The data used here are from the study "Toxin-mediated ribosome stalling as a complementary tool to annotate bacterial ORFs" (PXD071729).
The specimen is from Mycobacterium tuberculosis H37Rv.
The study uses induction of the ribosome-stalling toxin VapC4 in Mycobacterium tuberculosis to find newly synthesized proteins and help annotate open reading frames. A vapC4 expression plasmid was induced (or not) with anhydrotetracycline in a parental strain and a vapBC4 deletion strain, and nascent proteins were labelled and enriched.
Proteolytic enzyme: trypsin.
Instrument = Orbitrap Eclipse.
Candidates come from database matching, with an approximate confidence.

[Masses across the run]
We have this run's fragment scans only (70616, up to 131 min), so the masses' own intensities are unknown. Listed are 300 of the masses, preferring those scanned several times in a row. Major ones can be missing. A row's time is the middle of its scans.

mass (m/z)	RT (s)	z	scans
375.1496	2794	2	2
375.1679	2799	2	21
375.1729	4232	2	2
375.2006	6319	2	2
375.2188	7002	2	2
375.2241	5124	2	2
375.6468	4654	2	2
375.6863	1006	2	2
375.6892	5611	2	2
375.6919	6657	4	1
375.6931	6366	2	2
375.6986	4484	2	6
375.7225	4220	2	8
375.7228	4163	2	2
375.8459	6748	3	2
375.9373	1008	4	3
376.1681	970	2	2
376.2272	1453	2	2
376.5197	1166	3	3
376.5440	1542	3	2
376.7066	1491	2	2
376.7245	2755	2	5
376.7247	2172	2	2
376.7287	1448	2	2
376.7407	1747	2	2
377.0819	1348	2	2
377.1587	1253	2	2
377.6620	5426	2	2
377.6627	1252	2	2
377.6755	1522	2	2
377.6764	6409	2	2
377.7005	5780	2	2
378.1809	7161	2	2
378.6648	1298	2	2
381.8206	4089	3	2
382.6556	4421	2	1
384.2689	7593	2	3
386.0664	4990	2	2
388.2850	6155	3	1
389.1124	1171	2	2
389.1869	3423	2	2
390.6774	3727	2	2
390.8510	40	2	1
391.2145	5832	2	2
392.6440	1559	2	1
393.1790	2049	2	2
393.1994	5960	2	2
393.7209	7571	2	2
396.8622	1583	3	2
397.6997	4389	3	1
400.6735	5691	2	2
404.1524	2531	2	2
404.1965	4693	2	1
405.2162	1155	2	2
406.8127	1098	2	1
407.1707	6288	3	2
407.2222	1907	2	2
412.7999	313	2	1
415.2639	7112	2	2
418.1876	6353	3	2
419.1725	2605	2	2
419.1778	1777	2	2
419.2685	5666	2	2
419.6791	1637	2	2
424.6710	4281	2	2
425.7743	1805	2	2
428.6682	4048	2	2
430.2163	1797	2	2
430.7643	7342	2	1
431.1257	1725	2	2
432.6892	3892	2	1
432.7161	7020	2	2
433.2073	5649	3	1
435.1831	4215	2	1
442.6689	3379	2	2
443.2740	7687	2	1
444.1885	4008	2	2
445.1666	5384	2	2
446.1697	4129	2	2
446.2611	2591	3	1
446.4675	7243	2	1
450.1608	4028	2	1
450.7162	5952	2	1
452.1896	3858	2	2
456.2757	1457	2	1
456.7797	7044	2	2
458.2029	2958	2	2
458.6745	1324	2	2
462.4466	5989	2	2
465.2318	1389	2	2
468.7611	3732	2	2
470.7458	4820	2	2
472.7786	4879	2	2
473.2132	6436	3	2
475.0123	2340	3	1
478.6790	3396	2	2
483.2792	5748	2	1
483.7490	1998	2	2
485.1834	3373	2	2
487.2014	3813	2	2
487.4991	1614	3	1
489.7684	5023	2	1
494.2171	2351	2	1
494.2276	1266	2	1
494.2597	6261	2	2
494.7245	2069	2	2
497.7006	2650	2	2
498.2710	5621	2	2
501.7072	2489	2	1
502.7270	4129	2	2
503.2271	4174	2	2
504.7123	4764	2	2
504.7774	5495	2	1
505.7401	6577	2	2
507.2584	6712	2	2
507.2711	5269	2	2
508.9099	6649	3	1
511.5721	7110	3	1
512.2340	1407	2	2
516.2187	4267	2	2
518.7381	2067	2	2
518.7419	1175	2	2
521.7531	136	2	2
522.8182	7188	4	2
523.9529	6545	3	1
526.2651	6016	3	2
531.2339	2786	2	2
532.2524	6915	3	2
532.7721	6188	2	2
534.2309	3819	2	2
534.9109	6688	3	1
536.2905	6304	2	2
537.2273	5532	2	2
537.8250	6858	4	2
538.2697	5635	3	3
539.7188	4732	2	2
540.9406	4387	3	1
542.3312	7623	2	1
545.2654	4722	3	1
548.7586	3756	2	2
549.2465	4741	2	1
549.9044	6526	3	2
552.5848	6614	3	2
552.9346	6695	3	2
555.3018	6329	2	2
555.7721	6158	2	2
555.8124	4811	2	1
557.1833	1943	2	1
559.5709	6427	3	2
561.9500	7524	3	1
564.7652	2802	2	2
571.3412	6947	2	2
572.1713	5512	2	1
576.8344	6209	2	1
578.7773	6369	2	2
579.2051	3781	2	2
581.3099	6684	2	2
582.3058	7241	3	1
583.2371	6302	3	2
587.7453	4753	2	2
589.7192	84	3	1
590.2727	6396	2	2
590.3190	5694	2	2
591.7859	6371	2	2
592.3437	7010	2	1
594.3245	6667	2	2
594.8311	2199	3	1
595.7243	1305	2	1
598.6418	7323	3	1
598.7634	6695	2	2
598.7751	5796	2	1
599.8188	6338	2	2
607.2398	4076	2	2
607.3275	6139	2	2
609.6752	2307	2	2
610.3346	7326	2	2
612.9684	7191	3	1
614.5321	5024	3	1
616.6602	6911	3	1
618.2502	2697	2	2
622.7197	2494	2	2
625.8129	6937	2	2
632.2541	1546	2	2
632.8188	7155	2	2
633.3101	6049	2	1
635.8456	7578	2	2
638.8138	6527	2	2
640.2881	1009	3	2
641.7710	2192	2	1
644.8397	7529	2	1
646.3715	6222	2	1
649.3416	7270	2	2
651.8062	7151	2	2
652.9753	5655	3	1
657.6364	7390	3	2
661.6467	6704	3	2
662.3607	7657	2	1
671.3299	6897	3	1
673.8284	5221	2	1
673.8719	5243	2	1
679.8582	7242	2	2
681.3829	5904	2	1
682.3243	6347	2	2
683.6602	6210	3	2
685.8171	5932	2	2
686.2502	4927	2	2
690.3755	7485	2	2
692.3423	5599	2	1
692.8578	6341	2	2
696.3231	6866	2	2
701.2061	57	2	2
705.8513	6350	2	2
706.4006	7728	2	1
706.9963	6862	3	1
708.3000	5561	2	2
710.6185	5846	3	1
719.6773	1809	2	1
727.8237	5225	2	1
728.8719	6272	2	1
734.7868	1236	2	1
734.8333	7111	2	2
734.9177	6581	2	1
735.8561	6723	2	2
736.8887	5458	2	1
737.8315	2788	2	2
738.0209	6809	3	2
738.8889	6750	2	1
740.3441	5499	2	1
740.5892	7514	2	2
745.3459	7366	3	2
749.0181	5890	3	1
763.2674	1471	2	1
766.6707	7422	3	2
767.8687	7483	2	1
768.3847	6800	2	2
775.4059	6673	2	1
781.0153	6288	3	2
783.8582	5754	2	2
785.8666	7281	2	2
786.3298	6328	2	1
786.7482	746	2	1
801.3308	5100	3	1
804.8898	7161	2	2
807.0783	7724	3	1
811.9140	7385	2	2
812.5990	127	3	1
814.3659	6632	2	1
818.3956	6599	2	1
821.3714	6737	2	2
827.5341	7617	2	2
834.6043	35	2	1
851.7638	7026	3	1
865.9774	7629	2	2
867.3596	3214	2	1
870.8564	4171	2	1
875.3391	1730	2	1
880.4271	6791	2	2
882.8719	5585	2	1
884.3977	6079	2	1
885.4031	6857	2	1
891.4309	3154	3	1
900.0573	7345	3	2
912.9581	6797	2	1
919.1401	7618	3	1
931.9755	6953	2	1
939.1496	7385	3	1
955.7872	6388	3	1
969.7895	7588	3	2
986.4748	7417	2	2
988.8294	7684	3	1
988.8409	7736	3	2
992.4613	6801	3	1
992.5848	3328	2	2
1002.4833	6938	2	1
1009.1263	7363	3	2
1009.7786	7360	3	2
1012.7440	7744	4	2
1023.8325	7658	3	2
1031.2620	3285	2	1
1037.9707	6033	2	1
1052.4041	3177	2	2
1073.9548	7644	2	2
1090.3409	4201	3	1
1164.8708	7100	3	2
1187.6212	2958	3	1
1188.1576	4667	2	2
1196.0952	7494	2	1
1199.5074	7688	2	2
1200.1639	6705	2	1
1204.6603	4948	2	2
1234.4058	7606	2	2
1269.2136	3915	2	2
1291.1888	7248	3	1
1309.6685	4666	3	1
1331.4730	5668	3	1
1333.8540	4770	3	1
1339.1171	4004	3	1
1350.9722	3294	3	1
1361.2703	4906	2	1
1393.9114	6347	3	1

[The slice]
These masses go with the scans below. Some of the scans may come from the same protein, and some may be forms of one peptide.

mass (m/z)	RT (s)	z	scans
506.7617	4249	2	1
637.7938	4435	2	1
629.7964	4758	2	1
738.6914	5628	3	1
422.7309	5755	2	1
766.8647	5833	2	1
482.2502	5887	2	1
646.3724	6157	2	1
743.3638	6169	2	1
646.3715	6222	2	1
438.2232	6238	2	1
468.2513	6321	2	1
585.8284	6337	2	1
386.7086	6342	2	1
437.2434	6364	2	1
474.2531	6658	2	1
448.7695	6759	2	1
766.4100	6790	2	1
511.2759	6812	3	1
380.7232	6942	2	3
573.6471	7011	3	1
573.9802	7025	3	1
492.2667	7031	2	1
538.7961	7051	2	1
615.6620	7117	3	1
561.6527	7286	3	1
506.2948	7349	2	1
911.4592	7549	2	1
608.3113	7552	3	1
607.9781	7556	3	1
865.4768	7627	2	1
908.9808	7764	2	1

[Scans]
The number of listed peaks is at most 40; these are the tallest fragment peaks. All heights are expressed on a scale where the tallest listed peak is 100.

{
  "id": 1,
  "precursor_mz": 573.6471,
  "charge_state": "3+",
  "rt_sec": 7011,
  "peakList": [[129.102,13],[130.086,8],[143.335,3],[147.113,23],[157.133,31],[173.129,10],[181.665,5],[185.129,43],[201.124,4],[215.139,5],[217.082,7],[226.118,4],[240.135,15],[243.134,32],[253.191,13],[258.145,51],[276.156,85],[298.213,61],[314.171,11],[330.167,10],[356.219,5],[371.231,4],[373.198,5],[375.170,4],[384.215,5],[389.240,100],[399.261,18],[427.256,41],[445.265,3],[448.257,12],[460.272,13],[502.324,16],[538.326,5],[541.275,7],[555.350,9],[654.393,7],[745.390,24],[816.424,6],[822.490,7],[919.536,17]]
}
Best candidate: TVGLGM[Oxidation]PQPPAPTLAPR - high
Fragment annotation: 654.393 is y6; 822.490 is y8 +PA; 919.536 is y9 +P; 460.272 is y9(2+); 201.124 is b2 +TV; 258.145 is b3 +G; 371.231 is b4 +L; 240.135 is b3-H2O; 173.129 is a2
Probable co-eluting peptide: TDLAPAEPFGK, charge 2, m/z 573.30; its peaks: 147.113 is y1; 217.082 is b2; 330.167 is b3; 448.257 is y4; 745.390 is y7; 816.424 is y8

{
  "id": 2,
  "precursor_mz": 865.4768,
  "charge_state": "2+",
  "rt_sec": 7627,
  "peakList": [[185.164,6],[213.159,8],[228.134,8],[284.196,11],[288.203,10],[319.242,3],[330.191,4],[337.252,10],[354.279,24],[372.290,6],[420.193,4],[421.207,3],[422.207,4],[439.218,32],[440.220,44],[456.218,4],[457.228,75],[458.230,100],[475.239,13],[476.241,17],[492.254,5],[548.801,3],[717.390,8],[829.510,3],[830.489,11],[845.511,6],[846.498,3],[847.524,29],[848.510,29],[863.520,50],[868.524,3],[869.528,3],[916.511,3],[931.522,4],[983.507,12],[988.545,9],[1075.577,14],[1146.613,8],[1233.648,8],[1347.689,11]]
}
Best candidate: LVAVNSASGTLGGVTDLR - very high
Fragment annotation: 288.203 is y2 +LR; 717.390 is y7; 931.522 is y9 +TL; 988.545 is y10 +G; 1075.577 is y11 +S; 1146.613 is y12 +A; 1233.648 is y13 +S; 1347.689 is y14 +N; 213.159 is b2 +LV; 284.196 is b3 +A; 185.164 is a2

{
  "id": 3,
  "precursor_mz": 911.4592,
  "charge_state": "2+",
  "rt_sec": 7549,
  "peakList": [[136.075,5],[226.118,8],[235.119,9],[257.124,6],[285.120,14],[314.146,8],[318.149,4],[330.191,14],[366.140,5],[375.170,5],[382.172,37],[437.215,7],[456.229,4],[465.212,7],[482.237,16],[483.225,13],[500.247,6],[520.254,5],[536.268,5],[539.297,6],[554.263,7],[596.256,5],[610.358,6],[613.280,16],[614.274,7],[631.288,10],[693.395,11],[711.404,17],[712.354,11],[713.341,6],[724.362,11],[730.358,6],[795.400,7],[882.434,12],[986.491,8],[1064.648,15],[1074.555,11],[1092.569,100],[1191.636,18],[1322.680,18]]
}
Best candidate: AGQGSVMVPISAGLATPHE - very high
Fragment annotation: 285.120 is y2 +HE; 382.172 is y3 +P; 483.225 is y4 +T; 554.263 is y5 +A; 724.362 is y7 +GL; 795.400 is y8 +A; 882.434 is y9 +S; 1092.569 is y11 +PI; 1191.636 is y12 +V; 1322.680 is y13 +M; 257.124 is b3 +AGQ; 314.146 is b4 +G; 500.247 is b6 +SV; 631.288 is b7 +M; 730.358 is b8 +V; 465.212 is y4-H2O; 1074.555 is y11-H2O; 482.237 is b6-H2O; 613.280 is b7-H2O; 235.119 is int(PH); 318.149 is int(SVM); 375.170 is int(GSVM)

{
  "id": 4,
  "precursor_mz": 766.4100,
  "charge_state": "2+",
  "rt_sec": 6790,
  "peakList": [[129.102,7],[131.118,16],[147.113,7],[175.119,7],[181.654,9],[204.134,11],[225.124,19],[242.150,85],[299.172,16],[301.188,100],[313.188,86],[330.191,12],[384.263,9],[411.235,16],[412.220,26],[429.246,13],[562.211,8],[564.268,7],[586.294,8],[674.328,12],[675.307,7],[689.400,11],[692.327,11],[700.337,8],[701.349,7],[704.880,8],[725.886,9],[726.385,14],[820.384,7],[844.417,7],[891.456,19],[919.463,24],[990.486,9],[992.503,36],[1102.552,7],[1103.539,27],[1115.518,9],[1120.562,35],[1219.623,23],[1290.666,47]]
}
Best candidate: IQAVQTSDFIQPGK - very high
Fragment annotation: 147.113 is y1 +K; 204.134 is y2 +G; 301.188 is y3 +P; 429.246 is y4 +Q; 689.400 is y6 +FI; 891.456 is y8 +SD; 992.503 is y9 +T; 1120.562 is y10 +Q; 1219.623 is y11 +V; 1290.666 is y12 +A; 242.150 is b2 +IQ; 313.188 is b3 +A; 990.486 is b9; 129.102 is y1-H2O; 411.235 is y4-H2O; 412.220 is y4-NH3; 1102.552 is y10-H2O; 1103.539 is y10-NH3; 701.349 is y13-NH3(2+); 225.124 is b2-NH3; 299.172 is int(QAV)

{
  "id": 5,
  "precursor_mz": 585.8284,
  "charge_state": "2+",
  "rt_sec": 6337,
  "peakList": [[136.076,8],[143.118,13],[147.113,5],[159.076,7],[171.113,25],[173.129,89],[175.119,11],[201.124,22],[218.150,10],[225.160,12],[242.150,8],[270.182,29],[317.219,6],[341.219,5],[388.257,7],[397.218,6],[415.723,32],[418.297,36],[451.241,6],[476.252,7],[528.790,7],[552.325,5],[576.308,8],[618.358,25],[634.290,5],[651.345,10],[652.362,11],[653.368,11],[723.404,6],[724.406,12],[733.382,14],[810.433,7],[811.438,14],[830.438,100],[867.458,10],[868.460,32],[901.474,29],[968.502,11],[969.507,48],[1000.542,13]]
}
Best candidate: VAVAPDGTATLR - very high
Fragment annotation: 175.119 is y1 +R; 618.358 is y6; 733.382 is y7 +D; 830.438 is y8 +P; 415.723 is y8(2+); 901.474 is y9 +A; 451.241 is y9(2+); 1000.542 is y10 +V; 171.113 is b2 +VA; 270.182 is b3 +V; 341.219 is b4 +A; 143.118 is a2; 159.076 is int(GT); 242.150 is int(AVA)
Probable co-eluting peptide: SLTGSATYAVAK, charge 2, m/z 584.81; its peaks: 147.113 is y1; 201.124 is b2; 218.150 is y2; 317.219 is y3; 388.257 is y4; 723.404 is y7; 810.433 is y8; 867.458 is y9; 968.502 is y10

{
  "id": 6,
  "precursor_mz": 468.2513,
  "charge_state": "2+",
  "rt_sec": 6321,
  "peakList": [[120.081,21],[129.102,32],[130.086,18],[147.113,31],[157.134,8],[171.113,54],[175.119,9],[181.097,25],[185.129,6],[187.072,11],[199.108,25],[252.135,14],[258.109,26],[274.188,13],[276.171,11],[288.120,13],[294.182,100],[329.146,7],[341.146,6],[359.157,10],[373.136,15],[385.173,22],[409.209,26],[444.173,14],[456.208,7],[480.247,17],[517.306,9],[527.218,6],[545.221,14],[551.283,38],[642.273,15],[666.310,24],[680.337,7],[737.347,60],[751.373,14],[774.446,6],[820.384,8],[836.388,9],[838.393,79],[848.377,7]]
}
Best candidate: LAAGYADVR - high
Fragment annotation: 175.119 is y1 +R; 274.188 is y2 +V; 680.337 is y6; 751.373 is y7 +A; 185.129 is b2 +LA; 157.134 is a2

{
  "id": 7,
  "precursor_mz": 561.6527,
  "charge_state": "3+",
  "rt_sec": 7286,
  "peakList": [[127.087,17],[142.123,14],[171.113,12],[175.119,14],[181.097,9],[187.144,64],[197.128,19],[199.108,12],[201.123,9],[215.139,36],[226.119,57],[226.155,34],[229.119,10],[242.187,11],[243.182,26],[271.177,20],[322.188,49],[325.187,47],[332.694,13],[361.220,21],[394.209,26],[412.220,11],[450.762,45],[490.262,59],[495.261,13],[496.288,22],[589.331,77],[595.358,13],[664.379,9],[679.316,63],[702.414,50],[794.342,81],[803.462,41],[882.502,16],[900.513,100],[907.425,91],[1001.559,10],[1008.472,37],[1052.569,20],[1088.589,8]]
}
Best candidate: no reliable match

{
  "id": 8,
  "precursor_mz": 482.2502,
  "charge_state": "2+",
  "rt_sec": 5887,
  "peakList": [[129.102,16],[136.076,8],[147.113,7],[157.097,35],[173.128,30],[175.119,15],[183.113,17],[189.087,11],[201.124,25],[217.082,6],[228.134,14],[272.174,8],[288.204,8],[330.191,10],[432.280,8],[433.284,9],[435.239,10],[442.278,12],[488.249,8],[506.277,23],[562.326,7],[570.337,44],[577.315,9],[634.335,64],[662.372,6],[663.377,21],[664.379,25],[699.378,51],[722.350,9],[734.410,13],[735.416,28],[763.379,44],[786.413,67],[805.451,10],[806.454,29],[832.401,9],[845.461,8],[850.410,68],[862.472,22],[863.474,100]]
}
Best candidate: ISEGAAM[Oxidation]IR - very high
Fragment annotation: 175.119 is y1 +R; 288.204 is y2 +I; 435.239 is y3 +M[Oxidation]; 506.277 is y4 +A; 577.315 is y5 +A; 634.335 is y6 +G; 763.379 is y7 +E; 850.410 is y8 +S; 201.124 is b2 +IS; 442.278 is y4-CH4SO; 570.337 is y6-CH4SO; 699.378 is y7-CH4SO; 786.413 is y8-CH4SO; 832.401 is y8-H2O; 183.113 is b2-H2O; 173.128 is a2

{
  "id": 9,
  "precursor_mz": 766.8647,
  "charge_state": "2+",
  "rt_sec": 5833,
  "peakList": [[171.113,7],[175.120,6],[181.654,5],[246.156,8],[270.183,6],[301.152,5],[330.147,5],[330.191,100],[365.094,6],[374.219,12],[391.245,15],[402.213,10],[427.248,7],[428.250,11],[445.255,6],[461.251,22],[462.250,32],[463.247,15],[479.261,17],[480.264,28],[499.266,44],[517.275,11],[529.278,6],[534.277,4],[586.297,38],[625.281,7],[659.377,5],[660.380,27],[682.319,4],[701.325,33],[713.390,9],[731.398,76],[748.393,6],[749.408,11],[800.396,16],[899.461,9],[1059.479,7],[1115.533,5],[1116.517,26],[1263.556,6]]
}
Best candidate: VAVM[Oxidation]GC[Carbamidomethyl]VVN[Deamidated]GPGEAR - very high
Fragment annotation: 175.120 is y1 +R; 246.156 is y2 +A; 529.278 is y5 +PGE; 586.297 is y6 +G; 701.325 is y7 +N[Deamidated]; 800.396 is y8 +V; 899.461 is y9 +V; 1116.517 is y11 +GC[Carbamidomethyl]; 1263.556 is y12 +M[Oxidation]; 171.113 is b2 +VA; 270.183 is b3 +V; 365.094 is int(M[Oxidation]GC[Carbamidomethyl])

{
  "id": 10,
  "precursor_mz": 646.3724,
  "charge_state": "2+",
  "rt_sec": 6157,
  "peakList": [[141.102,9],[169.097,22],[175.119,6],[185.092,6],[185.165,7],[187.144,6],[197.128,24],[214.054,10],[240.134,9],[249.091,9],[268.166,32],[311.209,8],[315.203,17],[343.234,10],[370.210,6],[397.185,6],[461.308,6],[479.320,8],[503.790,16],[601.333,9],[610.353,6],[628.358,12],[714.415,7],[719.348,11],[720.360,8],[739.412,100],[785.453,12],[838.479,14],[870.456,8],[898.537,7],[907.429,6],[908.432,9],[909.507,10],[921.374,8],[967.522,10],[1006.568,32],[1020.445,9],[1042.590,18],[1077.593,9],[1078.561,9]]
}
Best candidate: LTAPAVPNGQPVK - very high
Fragment annotation: 343.234 is y3 +PVK; 739.412 is y7; 370.210 is y7(2+); 838.479 is y8 +V; 909.507 is y9 +A; 1006.568 is y10 +P; 503.790 is y10(2+); 1077.593 is y11 +A; 197.128 is b2-H2O; 268.166 is b3-H2O; 187.144 is a2; 141.102 is int(AP-CO); 169.097 is int(AP); 240.134 is int(APA); 397.185 is int(PNGQ)

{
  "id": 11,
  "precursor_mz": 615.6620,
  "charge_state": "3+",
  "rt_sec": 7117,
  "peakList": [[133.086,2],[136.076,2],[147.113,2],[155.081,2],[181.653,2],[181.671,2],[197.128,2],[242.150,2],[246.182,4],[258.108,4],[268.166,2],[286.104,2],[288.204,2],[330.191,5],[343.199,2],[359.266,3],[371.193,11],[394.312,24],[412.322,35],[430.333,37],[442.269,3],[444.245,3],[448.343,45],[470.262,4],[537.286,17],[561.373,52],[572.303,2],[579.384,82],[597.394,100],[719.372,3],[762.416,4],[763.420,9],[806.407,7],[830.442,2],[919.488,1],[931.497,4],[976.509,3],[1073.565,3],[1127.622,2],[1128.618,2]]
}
Best candidate: no peptide assigned
A peptide near this m/z would explain some peaks: GTPGLSFGAPEAK, charge 2, m/z 616.32; its peaks: 147.113 is y1; 444.245 is y4; 572.303 is y6; 719.372 is y7; 806.407 is y8; 919.488 is y9; 976.509 is y10; 1073.565 is y11

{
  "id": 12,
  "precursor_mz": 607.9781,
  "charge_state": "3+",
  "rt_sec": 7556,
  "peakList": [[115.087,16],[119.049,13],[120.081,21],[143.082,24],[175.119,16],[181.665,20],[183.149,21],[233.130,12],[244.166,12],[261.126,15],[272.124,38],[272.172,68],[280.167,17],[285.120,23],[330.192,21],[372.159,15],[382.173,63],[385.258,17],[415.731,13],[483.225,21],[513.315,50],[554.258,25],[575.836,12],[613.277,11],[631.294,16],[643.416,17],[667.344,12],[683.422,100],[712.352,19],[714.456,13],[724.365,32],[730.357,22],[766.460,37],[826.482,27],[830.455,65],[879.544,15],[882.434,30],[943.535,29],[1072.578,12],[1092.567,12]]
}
The same neutral mass as scan 3, at another charge and at about the same time. Shared peaks include scan 3's b8, y2, y3, y4, y5, y7, y9 and y11.
Best candidate: AGQGSVMVPISAGLATPHE - very high
Fragment annotation: 285.120 is y2 +HE; 382.173 is y3 +P; 483.225 is y4 +T; 554.258 is y5 +A; 667.344 is y6 +L; 724.365 is y7 +G; 882.434 is y9 +SA; 1092.567 is y11 +PI; 631.294 is b7; 730.357 is b8 +V; 613.277 is b7-H2O; 712.352 is b8-H2O
Probable co-eluting peptide: AAELM[Oxidation]GIQIPR, charge 2, m/z 607.83; its peaks: 143.082 is b2; 175.119 is y1; 272.124 is b3; 272.172 is y2; 385.258 is y3; 513.315 is y4; 683.422 is y6; 830.455 is y7; 1072.578 is y9

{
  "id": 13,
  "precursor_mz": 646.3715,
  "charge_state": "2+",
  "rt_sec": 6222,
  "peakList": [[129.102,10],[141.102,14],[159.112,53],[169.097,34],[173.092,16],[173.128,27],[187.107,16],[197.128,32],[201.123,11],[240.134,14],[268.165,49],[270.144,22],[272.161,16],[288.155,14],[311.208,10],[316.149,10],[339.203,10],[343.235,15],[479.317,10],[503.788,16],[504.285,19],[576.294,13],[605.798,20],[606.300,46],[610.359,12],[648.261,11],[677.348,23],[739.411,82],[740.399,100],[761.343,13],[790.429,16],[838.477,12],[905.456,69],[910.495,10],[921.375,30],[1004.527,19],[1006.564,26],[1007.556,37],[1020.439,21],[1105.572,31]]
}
Same precursor as scan 10. The peaks in common include scan 10's y3, y7, y8, y10 and y10(2+).
Best candidate: LTAPAVPNGQPVK - high
Fragment annotation: 343.235 is y3 +PVK; 739.411 is y7; 838.477 is y8 +V; 1006.564 is y10 +PA; 503.788 is y10(2+); 129.102 is y1-H2O; 197.128 is b2-H2O; 268.165 is b3-H2O; 240.134 is int(APA); 270.144 is int(TAP); 339.203 is int(APAV); 504.285 is y10(2+)+i
Probable co-eluting peptide: SVTVDLTTEQAK, charge 2, m/z 646.34; its peaks: 187.107 is b2; 288.155 is b3; 677.348 is y6; 790.429 is y7; 905.456 is y8; 1004.527 is y9; 1105.572 is y10

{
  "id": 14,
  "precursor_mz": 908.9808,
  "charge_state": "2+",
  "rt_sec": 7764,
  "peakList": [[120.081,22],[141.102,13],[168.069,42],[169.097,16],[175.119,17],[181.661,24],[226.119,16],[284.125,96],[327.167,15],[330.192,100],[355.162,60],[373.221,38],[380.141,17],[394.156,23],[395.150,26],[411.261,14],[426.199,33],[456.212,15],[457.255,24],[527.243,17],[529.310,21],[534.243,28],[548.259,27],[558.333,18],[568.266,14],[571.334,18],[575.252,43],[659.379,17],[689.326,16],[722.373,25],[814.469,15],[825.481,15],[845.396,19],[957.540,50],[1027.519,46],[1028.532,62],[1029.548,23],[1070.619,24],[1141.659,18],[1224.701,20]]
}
Best candidate: LPVTLFTAGGIATPADAAM - high
Fragment annotation: 575.252 is y6; 411.261 is b4; 957.540 is b10; 1070.619 is b11 +I; 1141.659 is b12 +A; 825.481 is b8-H2O; 1224.701 is b13-H2O; 120.081 is imm. F

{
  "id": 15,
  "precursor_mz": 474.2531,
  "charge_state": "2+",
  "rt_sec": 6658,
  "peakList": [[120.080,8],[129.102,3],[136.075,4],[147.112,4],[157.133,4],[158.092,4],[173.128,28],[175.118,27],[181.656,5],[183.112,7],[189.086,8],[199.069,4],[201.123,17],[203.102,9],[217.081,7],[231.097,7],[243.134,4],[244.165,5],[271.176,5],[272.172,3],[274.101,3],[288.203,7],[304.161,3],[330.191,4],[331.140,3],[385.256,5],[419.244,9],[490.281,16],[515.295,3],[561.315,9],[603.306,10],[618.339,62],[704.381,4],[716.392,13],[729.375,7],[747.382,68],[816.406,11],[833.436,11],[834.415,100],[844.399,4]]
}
Relative to scan 8, the neutral mass is about 15.99 Da lighter. Shared peaks include that scan's b2, y1 and y2. Moved by the same mass: scan 8's y3 to 419.244, y4 to 490.281, y5 to 561.315, y6 to 618.339, y7 to 747.382.
Best candidate: ISEGAAMIR - very high
Fragment annotation: 175.118 is y1 +R; 288.203 is y2 +I; 419.244 is y3 +M; 490.281 is y4 +A; 561.315 is y5 +A; 618.339 is y6 +G; 747.382 is y7 +E; 834.415 is y8 +S; 201.123 is b2 +IS; 158.092 is y1-NH3; 271.176 is y2-NH3; 729.375 is y7-H2O; 816.406 is y8-H2O; 183.112 is b2-H2O; 173.128 is a2; 189.086 is int(SE-CO); 199.069 is int(SE-H2O); 217.081 is int(SE); 274.101 is int(SEG)

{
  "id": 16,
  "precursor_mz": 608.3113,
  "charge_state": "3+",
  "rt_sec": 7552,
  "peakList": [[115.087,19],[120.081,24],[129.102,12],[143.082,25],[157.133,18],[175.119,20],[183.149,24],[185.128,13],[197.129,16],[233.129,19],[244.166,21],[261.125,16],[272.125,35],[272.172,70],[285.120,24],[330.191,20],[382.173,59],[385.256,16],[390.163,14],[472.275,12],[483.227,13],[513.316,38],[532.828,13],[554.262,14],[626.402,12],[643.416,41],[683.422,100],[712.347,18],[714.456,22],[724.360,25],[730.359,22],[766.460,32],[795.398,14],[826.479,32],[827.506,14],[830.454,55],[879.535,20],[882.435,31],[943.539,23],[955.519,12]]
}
Best candidate: AGQGSVMVPISAGLATPHE with an M+1 precursor - high
Fragment annotation: 285.120 is y2 +HE; 382.173 is y3 +P; 483.227 is y4 +T; 554.262 is y5 +A; 724.360 is y7 +GL; 795.398 is y8 +A; 882.435 is y9 +S; 730.359 is b8; 712.347 is b8-H2O

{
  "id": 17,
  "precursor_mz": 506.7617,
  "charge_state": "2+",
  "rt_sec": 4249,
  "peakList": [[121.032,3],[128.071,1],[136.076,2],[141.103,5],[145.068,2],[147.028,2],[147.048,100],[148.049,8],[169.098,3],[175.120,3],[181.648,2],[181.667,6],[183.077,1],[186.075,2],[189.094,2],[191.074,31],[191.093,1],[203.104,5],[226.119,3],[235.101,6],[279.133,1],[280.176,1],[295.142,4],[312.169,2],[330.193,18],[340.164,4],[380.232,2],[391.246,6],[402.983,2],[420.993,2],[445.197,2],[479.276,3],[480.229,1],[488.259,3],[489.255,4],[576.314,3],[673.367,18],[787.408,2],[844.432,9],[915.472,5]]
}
Best candidate: PAGNPATGTAR - very high
Fragment annotation: 175.120 is y1 +R; 576.314 is y6; 673.367 is y7 +P; 787.408 is y8 +N; 844.432 is y9 +G; 915.472 is y10 +A; 169.098 is b2 +PA; 226.119 is b3 +G; 340.164 is b4 +N; 141.103 is a2; 312.169 is a4

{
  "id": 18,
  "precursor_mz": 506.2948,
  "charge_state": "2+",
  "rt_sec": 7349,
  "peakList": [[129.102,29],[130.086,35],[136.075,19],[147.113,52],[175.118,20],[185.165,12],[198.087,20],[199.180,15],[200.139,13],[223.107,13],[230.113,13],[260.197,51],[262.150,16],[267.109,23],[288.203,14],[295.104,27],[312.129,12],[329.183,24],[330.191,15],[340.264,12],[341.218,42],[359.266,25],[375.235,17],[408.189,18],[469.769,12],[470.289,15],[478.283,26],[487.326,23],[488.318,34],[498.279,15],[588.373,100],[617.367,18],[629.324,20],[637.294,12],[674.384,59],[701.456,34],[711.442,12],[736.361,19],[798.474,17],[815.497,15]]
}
Best candidate: [Gln->pyro-Glu]-QLIGEIISR - very high
Fragment annotation: 175.118 is y1 +R; 262.150 is y2 +S; 375.235 is y3 +I; 488.318 is y4 +I; 617.367 is y5 +E; 674.384 is y6 +G; 329.183 is y6-NH3(2+)

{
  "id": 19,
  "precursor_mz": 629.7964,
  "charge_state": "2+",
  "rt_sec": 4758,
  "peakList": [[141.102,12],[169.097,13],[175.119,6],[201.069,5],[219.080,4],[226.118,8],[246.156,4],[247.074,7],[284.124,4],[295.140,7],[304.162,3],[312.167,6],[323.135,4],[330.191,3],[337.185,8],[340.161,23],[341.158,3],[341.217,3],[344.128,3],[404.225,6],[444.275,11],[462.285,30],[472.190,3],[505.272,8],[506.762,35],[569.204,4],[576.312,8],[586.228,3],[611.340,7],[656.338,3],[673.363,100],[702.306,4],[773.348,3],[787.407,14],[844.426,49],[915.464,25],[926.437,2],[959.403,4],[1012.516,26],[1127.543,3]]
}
Compared with scan 17, the neutral mass is about 246.07 Da heavier. Shared peaks include that scan's y1, y6, y7, y8, y9 and y10. Shifted by that mass: scan 17's b3 to 472.190 (b5 here), b4 to 586.228 (b6 here).
Best candidate: MDPAGNPATGTAR - very high
Fragment annotation: 175.119 is y1 +R; 246.156 is y2 +A; 404.225 is y4 +GT; 505.272 is y5 +T; 576.312 is y6 +A; 673.363 is y7 +P; 337.185 is y7(2+); 787.407 is y8 +N; 844.426 is y9 +G; 915.464 is y10 +A; 1012.516 is y11 +P; 506.762 is y11(2+); 1127.543 is y12 +D; 247.074 is b2 +MD; 344.128 is b3 +P; 472.190 is b5 +AG; 586.228 is b6 +N; 656.338 is y7-NH3; 569.204 is b6-NH3; 219.080 is a2; 141.102 is int(PA-CO); 169.097 is int(PA); 226.118 is int(PAG); 284.124 is int(DPA); 340.161 is int(PAGN)

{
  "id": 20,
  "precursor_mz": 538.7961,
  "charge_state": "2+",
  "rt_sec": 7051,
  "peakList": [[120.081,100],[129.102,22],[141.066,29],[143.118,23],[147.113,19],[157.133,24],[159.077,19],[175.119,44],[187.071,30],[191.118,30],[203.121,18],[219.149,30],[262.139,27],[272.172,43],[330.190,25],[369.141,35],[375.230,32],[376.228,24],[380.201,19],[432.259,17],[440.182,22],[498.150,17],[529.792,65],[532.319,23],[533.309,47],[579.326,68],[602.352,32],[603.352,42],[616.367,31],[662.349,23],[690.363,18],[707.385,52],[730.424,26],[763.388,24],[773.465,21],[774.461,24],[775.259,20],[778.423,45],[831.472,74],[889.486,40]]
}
Best candidate: QGLAQGYALR - high
Fragment annotation: 175.119 is y1 +R; 579.326 is y5; 707.385 is y6 +Q; 778.423 is y7 +A; 690.363 is y6-NH3; 529.792 is p-H2O(2+)

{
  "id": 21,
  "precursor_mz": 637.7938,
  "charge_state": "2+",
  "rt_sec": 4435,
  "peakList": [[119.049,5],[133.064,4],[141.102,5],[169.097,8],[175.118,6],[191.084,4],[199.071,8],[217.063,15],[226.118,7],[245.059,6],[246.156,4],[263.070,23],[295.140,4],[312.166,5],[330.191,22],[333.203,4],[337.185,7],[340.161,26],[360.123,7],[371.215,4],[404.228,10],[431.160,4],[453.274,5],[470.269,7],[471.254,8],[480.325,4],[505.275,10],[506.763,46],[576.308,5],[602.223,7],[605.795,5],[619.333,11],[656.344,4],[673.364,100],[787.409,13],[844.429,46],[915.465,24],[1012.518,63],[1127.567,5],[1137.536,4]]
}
Compared with scan 19, this peptide measures about 15.99 Da heavier. Recurring here: that scan's y6, y7, y7(2+), y8, y9, y10, y11 and y11(2+). Moved by the same mass: that scan's b2 to 263.070, b3 to 360.123, b6 to 602.223.
Best candidate: M[Oxidation]DPAGNPATGTAR - very high
Fragment annotation: 175.118 is y1 +R; 246.156 is y2 +A; 404.228 is y4 +GT; 505.275 is y5 +T; 576.308 is y6 +A; 673.364 is y7 +P; 337.185 is y7(2+); 787.409 is y8 +N; 844.429 is y9 +G; 915.465 is y10 +A; 1012.518 is y11 +P; 506.763 is y11(2+); 263.070 is b2 +M[Oxidation]D; 360.123 is b3 +P; 431.160 is b4 +A; 602.223 is b6 +GN; 199.071 is b2-CH4SO; 245.059 is b2-H2O; 605.795 is p-CH4SO(2+); 141.102 is int(PA-CO); 169.097 is int(PA); 226.118 is int(PAG); 340.161 is int(PAGN)

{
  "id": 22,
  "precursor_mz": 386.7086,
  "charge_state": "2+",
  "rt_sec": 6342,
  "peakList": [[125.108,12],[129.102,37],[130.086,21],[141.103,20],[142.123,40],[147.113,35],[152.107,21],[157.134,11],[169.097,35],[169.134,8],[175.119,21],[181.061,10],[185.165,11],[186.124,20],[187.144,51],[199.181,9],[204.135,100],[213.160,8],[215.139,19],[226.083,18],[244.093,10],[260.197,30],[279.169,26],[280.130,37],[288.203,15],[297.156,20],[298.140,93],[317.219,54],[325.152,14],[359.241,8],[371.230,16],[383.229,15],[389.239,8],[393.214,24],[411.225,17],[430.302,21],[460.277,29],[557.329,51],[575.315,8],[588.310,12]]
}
Best candidate: APFANPR - moderate
Fragment annotation: 175.119 is y1 +R; 169.097 is b2 +AP; 141.103 is a2
Probable co-eluting peptide: LTPAEIK, charge 2, m/z 386.23; its peaks: 147.113 is y1; 215.139 is b2; 260.197 is y2; 383.229 is b4; 389.239 is y3; 460.277 is y4; 557.329 is y5

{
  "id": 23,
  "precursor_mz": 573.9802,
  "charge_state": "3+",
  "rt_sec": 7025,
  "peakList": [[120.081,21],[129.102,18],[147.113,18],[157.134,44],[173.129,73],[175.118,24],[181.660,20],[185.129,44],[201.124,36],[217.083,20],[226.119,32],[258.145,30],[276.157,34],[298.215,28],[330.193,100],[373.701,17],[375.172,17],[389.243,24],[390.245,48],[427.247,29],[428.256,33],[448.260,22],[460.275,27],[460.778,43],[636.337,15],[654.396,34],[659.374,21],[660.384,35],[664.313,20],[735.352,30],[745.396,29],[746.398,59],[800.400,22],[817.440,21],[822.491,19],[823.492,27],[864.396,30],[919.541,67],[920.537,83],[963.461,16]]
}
Best candidate: TVGLGM[Oxidation]PQPPAPTLAPR with an M+1 precursor - high
Fragment annotation: 175.118 is y1 +R; 654.396 is y6; 822.491 is y8 +PA; 919.541 is y9 +P; 460.275 is y9(2+); 201.124 is b2 +TV; 258.145 is b3 +G; 428.256 is b5 +LG; 800.400 is b8 +M[Oxidation]PQ; 173.129 is a2; 375.172 is int(GLGM[Oxidation]); 460.778 is y9(2+)+i; 823.492 is y8+i; 920.537 is y9+i

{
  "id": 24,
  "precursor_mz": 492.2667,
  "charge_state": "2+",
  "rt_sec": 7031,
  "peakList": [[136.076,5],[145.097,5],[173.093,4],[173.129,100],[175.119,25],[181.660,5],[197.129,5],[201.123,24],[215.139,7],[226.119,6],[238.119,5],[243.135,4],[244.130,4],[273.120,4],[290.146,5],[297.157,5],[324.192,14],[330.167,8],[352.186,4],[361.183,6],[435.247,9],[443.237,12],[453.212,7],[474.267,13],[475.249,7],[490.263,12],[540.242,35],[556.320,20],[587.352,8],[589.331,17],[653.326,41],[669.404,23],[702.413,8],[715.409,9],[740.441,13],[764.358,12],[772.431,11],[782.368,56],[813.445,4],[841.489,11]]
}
Best candidate: NPGQLLGER - high
Fragment annotation: 175.119 is y1 +R; 361.183 is y3 +GE; 474.267 is y4 +L; 587.352 is y5 +L; 715.409 is y6 +Q; 772.431 is y7 +G; 435.247 is y8(2+) +P
Probable co-eluting peptide: SLELSYDR, charge 2, m/z 491.75; its peaks: 201.123 is b2; 290.146 is y2; 330.167 is b3; 453.212 is y3; 540.242 is y4; 653.326 is y5; 782.368 is y6

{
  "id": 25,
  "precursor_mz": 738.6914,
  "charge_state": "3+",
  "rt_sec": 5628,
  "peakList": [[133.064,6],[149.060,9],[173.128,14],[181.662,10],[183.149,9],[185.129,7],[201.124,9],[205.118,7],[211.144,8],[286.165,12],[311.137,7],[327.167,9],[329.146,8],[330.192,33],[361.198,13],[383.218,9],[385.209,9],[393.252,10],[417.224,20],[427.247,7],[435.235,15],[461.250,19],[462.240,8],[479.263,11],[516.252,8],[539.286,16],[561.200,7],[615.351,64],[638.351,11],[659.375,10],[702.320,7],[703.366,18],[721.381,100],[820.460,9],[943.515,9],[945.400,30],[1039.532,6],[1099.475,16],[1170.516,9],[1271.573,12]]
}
Best candidate: LAAEMGEQDPGATPSGSPIVTVS - high
Fragment annotation: 205.118 is y2 +VS; 943.515 is y10; 185.129 is b2 +LA; 385.209 is b4 +AE; 516.252 is b5 +M; 702.320 is b7 +GE; 945.400 is b9 +QD; 1099.475 is b11 +PG; 1170.516 is b12 +A; 1271.573 is b13 +T

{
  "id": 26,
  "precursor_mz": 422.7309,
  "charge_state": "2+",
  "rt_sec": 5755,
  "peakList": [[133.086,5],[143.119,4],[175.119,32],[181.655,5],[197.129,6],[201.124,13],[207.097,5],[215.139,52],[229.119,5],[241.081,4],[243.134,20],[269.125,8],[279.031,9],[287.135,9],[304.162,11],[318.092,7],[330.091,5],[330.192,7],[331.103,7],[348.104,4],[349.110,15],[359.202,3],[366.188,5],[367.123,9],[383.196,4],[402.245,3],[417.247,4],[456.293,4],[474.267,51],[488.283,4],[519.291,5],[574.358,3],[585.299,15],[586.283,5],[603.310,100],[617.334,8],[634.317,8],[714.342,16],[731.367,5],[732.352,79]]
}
Best candidate: LQDALER - very high
Fragment annotation: 175.119 is y1 +R; 304.162 is y2 +E; 417.247 is y3 +L; 488.283 is y4 +A; 603.310 is y5 +D; 731.367 is y6 +Q; 366.188 is y6(2+); 287.135 is y2-NH3; 585.299 is y5-H2O; 586.283 is y5-NH3; 714.342 is y6-NH3

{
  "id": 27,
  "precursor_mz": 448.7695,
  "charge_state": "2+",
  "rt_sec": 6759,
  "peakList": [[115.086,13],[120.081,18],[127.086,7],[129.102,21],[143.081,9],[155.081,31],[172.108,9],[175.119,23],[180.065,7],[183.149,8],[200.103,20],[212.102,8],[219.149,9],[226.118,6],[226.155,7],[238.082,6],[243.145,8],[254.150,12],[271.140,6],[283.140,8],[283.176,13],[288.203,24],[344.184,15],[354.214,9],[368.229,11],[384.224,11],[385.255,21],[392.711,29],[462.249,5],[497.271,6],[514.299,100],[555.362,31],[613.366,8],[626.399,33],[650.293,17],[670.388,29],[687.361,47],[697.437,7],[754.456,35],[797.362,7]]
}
Best candidate: AAGAAGIPIR - very high
Fragment annotation: 175.119 is y1 +R; 288.203 is y2 +I; 385.255 is y3 +P; 555.362 is y5 +GI; 626.399 is y6 +A; 697.437 is y7 +A; 754.456 is y8 +G; 143.081 is b2 +AA; 200.103 is b3 +G; 271.140 is b4 +A; 368.229 is y3-NH3; 115.086 is a2; 172.108 is a3; 243.145 is a4
Probable co-eluting peptide: AGPGVPELR, charge 2, m/z 448.25; its peaks: 226.118 is b3; 283.140 is b4; 514.299 is y4; 613.366 is y5; 670.388 is y6

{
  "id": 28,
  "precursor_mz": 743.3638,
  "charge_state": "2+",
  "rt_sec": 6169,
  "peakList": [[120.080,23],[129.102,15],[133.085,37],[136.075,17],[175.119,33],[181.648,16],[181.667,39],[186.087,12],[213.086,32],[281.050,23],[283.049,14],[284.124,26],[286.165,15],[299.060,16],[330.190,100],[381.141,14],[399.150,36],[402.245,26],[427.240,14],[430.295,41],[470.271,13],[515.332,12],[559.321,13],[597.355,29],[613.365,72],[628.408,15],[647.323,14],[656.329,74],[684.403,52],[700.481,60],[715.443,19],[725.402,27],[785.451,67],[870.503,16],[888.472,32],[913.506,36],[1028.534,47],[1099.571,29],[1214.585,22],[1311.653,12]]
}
Best candidate: SSPDADQTAPEVLR - very high
Fragment annotation: 175.119 is y1 +R; 613.365 is y5; 684.403 is y6 +A; 785.451 is y7 +T; 913.506 is y8 +Q; 1028.534 is y9 +D; 1099.571 is y10 +A; 1311.653 is y12 +PD; 656.329 is y12(2+); 647.323 is y12-H2O(2+); 284.124 is int(PDA); 399.150 is int(PDAD)

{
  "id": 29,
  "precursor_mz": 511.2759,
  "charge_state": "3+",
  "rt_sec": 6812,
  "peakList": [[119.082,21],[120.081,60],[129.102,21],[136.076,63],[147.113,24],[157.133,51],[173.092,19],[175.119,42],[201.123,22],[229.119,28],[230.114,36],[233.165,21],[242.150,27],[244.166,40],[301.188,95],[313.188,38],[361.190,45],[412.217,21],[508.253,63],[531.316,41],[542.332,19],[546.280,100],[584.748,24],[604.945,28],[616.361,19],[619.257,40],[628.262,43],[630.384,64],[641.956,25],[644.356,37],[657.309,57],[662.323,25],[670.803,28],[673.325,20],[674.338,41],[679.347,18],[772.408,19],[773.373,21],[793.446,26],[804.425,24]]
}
Same neutral mass as scan 4, at another charge and at about the same time. Shared peaks include that scan's b2, b3, y1 and y3.
Best candidate: IQAVQTSDFIQPGK - high
Fragment annotation: 147.113 is y1 +K; 301.188 is y3 +PG; 542.332 is y5 +IQ; 804.425 is y7 +DF; 242.150 is b2 +IQ; 313.188 is b3 +A; 129.102 is y1-H2O; 412.217 is y4-NH3; 120.081 is imm. F

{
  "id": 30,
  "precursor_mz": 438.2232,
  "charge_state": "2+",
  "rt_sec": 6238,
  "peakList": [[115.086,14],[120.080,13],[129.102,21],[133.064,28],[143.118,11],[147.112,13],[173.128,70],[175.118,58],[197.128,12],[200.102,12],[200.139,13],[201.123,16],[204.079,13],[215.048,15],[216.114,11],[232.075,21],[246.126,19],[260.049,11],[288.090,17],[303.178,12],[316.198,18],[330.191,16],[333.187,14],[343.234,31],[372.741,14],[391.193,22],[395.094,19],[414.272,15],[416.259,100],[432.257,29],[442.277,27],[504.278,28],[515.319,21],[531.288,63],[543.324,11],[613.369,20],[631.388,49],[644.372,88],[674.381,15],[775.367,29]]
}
Best candidate: AC[Carbamidomethyl]LDIQR - very high
Fragment annotation: 175.118 is y1 +R; 303.178 is y2 +Q; 416.259 is y3 +I; 531.288 is y4 +D; 644.372 is y5 +L; 232.075 is b2 +AC[Carbamidomethyl]; 204.079 is a2

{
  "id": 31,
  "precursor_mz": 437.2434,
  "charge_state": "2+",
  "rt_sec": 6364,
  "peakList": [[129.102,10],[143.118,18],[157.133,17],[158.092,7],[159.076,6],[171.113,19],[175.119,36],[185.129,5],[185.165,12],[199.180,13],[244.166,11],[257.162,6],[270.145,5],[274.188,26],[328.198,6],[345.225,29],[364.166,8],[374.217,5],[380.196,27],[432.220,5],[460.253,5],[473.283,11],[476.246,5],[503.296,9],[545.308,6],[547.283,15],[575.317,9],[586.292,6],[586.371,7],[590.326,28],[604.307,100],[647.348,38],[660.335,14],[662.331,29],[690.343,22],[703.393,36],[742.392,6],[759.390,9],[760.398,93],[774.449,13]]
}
Best candidate: LGVGSDAVR - very high
Fragment annotation: 175.119 is y1 +R; 274.188 is y2 +V; 345.225 is y3 +A; 460.253 is y4 +D; 547.283 is y5 +S; 604.307 is y6 +G; 760.398 is y8 +GV; 171.113 is b2 +LG; 158.092 is y1-NH3; 257.162 is y2-NH3; 328.198 is y3-NH3; 586.292 is y6-H2O; 742.392 is y8-H2O; 143.118 is a2

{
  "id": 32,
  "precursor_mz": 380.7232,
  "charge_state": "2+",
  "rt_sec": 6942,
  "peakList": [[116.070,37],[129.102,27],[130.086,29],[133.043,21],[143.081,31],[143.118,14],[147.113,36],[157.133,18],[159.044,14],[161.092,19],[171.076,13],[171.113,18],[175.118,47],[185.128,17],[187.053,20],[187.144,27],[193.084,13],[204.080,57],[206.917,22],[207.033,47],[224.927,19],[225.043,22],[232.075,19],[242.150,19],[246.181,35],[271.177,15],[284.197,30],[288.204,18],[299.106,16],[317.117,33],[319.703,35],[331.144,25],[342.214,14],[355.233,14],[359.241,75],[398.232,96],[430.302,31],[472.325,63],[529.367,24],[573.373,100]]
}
Best candidate: C[Carbamidomethyl]AVALVK - high
Fragment annotation: 147.113 is y1 +K; 246.181 is y2 +V; 430.302 is y4 +AL; 529.367 is y5 +V; 232.075 is b2 +C[Carbamidomethyl]A; 331.144 is b3 +V; 129.102 is y1-H2O; 130.086 is y1-NH3; 133.043 is a1; 204.080 is a2; 242.150 is int(AVA); 284.197 is int(VAL); 355.233 is int(AVAL)

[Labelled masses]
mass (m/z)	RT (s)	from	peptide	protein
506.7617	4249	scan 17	PAGNPATGTAR	pdxS
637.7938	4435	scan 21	M[Oxidation]DPAGNPATGTAR	pdxS
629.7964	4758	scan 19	MDPAGNPATGTAR	pdxS
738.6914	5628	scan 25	LAAEMGEQDPGATPSGSPIVTVS	ispG
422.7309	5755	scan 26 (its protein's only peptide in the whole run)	LQDALER	histidine kinase (Q6MX20) (rests on one peptide)
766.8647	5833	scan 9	VAVM[Oxidation]GC[Carbamidomethyl]VVN[Deamidated]GPGEAR	ispG
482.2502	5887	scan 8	ISEGAAM[Oxidation]IR	pdxS
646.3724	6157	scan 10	LTAPAVPNGQPVK	Rv2083
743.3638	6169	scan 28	SSPDADQTAPEVLR	ligA
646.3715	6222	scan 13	LTAPAVPNGQPVK	Rv2083
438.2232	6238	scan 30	AC[Carbamidomethyl]LDIQR	Conserved protein (P95148)
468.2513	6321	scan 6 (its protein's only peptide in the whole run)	LAAGYADVR	Possible transcriptional regulatory protein (Possibly TetR/AcrR-family) (O07252) (rests on one peptide)
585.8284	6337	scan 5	VAVAPDGTATLR	Conserved protein (P95148)
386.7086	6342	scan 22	APFANPR (uncertain)	ligA, if the peptide is right
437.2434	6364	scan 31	LGVGSDAVR	sppA
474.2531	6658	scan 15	ISEGAAMIR	pdxS
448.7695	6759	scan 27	AAGAAGIPIR	ispG
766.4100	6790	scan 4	IQAVQTSDFIQPGK	lpqE
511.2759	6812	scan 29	IQAVQTSDFIQPGK	lpqE
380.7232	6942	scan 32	C[Carbamidomethyl]AVALVK	alr
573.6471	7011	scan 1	TVGLGM[Oxidation]PQPPAPTLAPR	ispG
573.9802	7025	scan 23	TVGLGM[Oxidation]PQPPAPTLAPR with an M+1 precursor	ispG
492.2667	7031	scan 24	NPGQLLGER	Conserved protein (P95148)
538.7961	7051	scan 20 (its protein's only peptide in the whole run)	QGLAQGYALR	alkX (rests on one peptide)
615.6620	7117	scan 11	not assigned	-
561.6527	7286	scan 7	not assigned	-
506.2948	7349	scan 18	[Gln->pyro-Glu]-QLIGEIISR	ndkA
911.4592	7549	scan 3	AGQGSVMVPISAGLATPHE	lpqE
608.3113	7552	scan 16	AGQGSVMVPISAGLATPHE with an M+1 precursor	lpqE
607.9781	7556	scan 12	AGQGSVMVPISAGLATPHE	lpqE
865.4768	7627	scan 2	LVAVNSASGTLGGVTDLR	Rv3778c
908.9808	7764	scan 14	LPVTLFTAGGIATPADAAM	pdxS

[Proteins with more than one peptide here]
- Scans 1, 9, 23, 25 and 27: 4 peptides of 4-hydroxy-3-methylbut-2-en-1-yl diphosphate synthase (flavodoxin) (ispG, P9WKG3). These scans cover residues 2-18, 134-143, 310-324 and 365-387 of its 387 residues.
- Scans 3, 4, 12, 16 and 29: 2 peptides of Putative lipoprotein LpqE (lpqE, P9WK63). These scans cover residues 62-75 and 164-182 of its 182 residues.
- Scans 5, 24 and 30: 3 peptides of Conserved protein (Rv1867, P95148). These scans cover residues 66-74, 99-105 and 483-494 of its 494 residues.
- Scans 8, 14, 15, 17, 19 and 21: 4 peptides of Pyridoxal 5'-phosphate synthase subunit PdxS (pdxS, P9WII9). These scans cover residues 1-13, 144-152 and 210-228 of its 299 residues.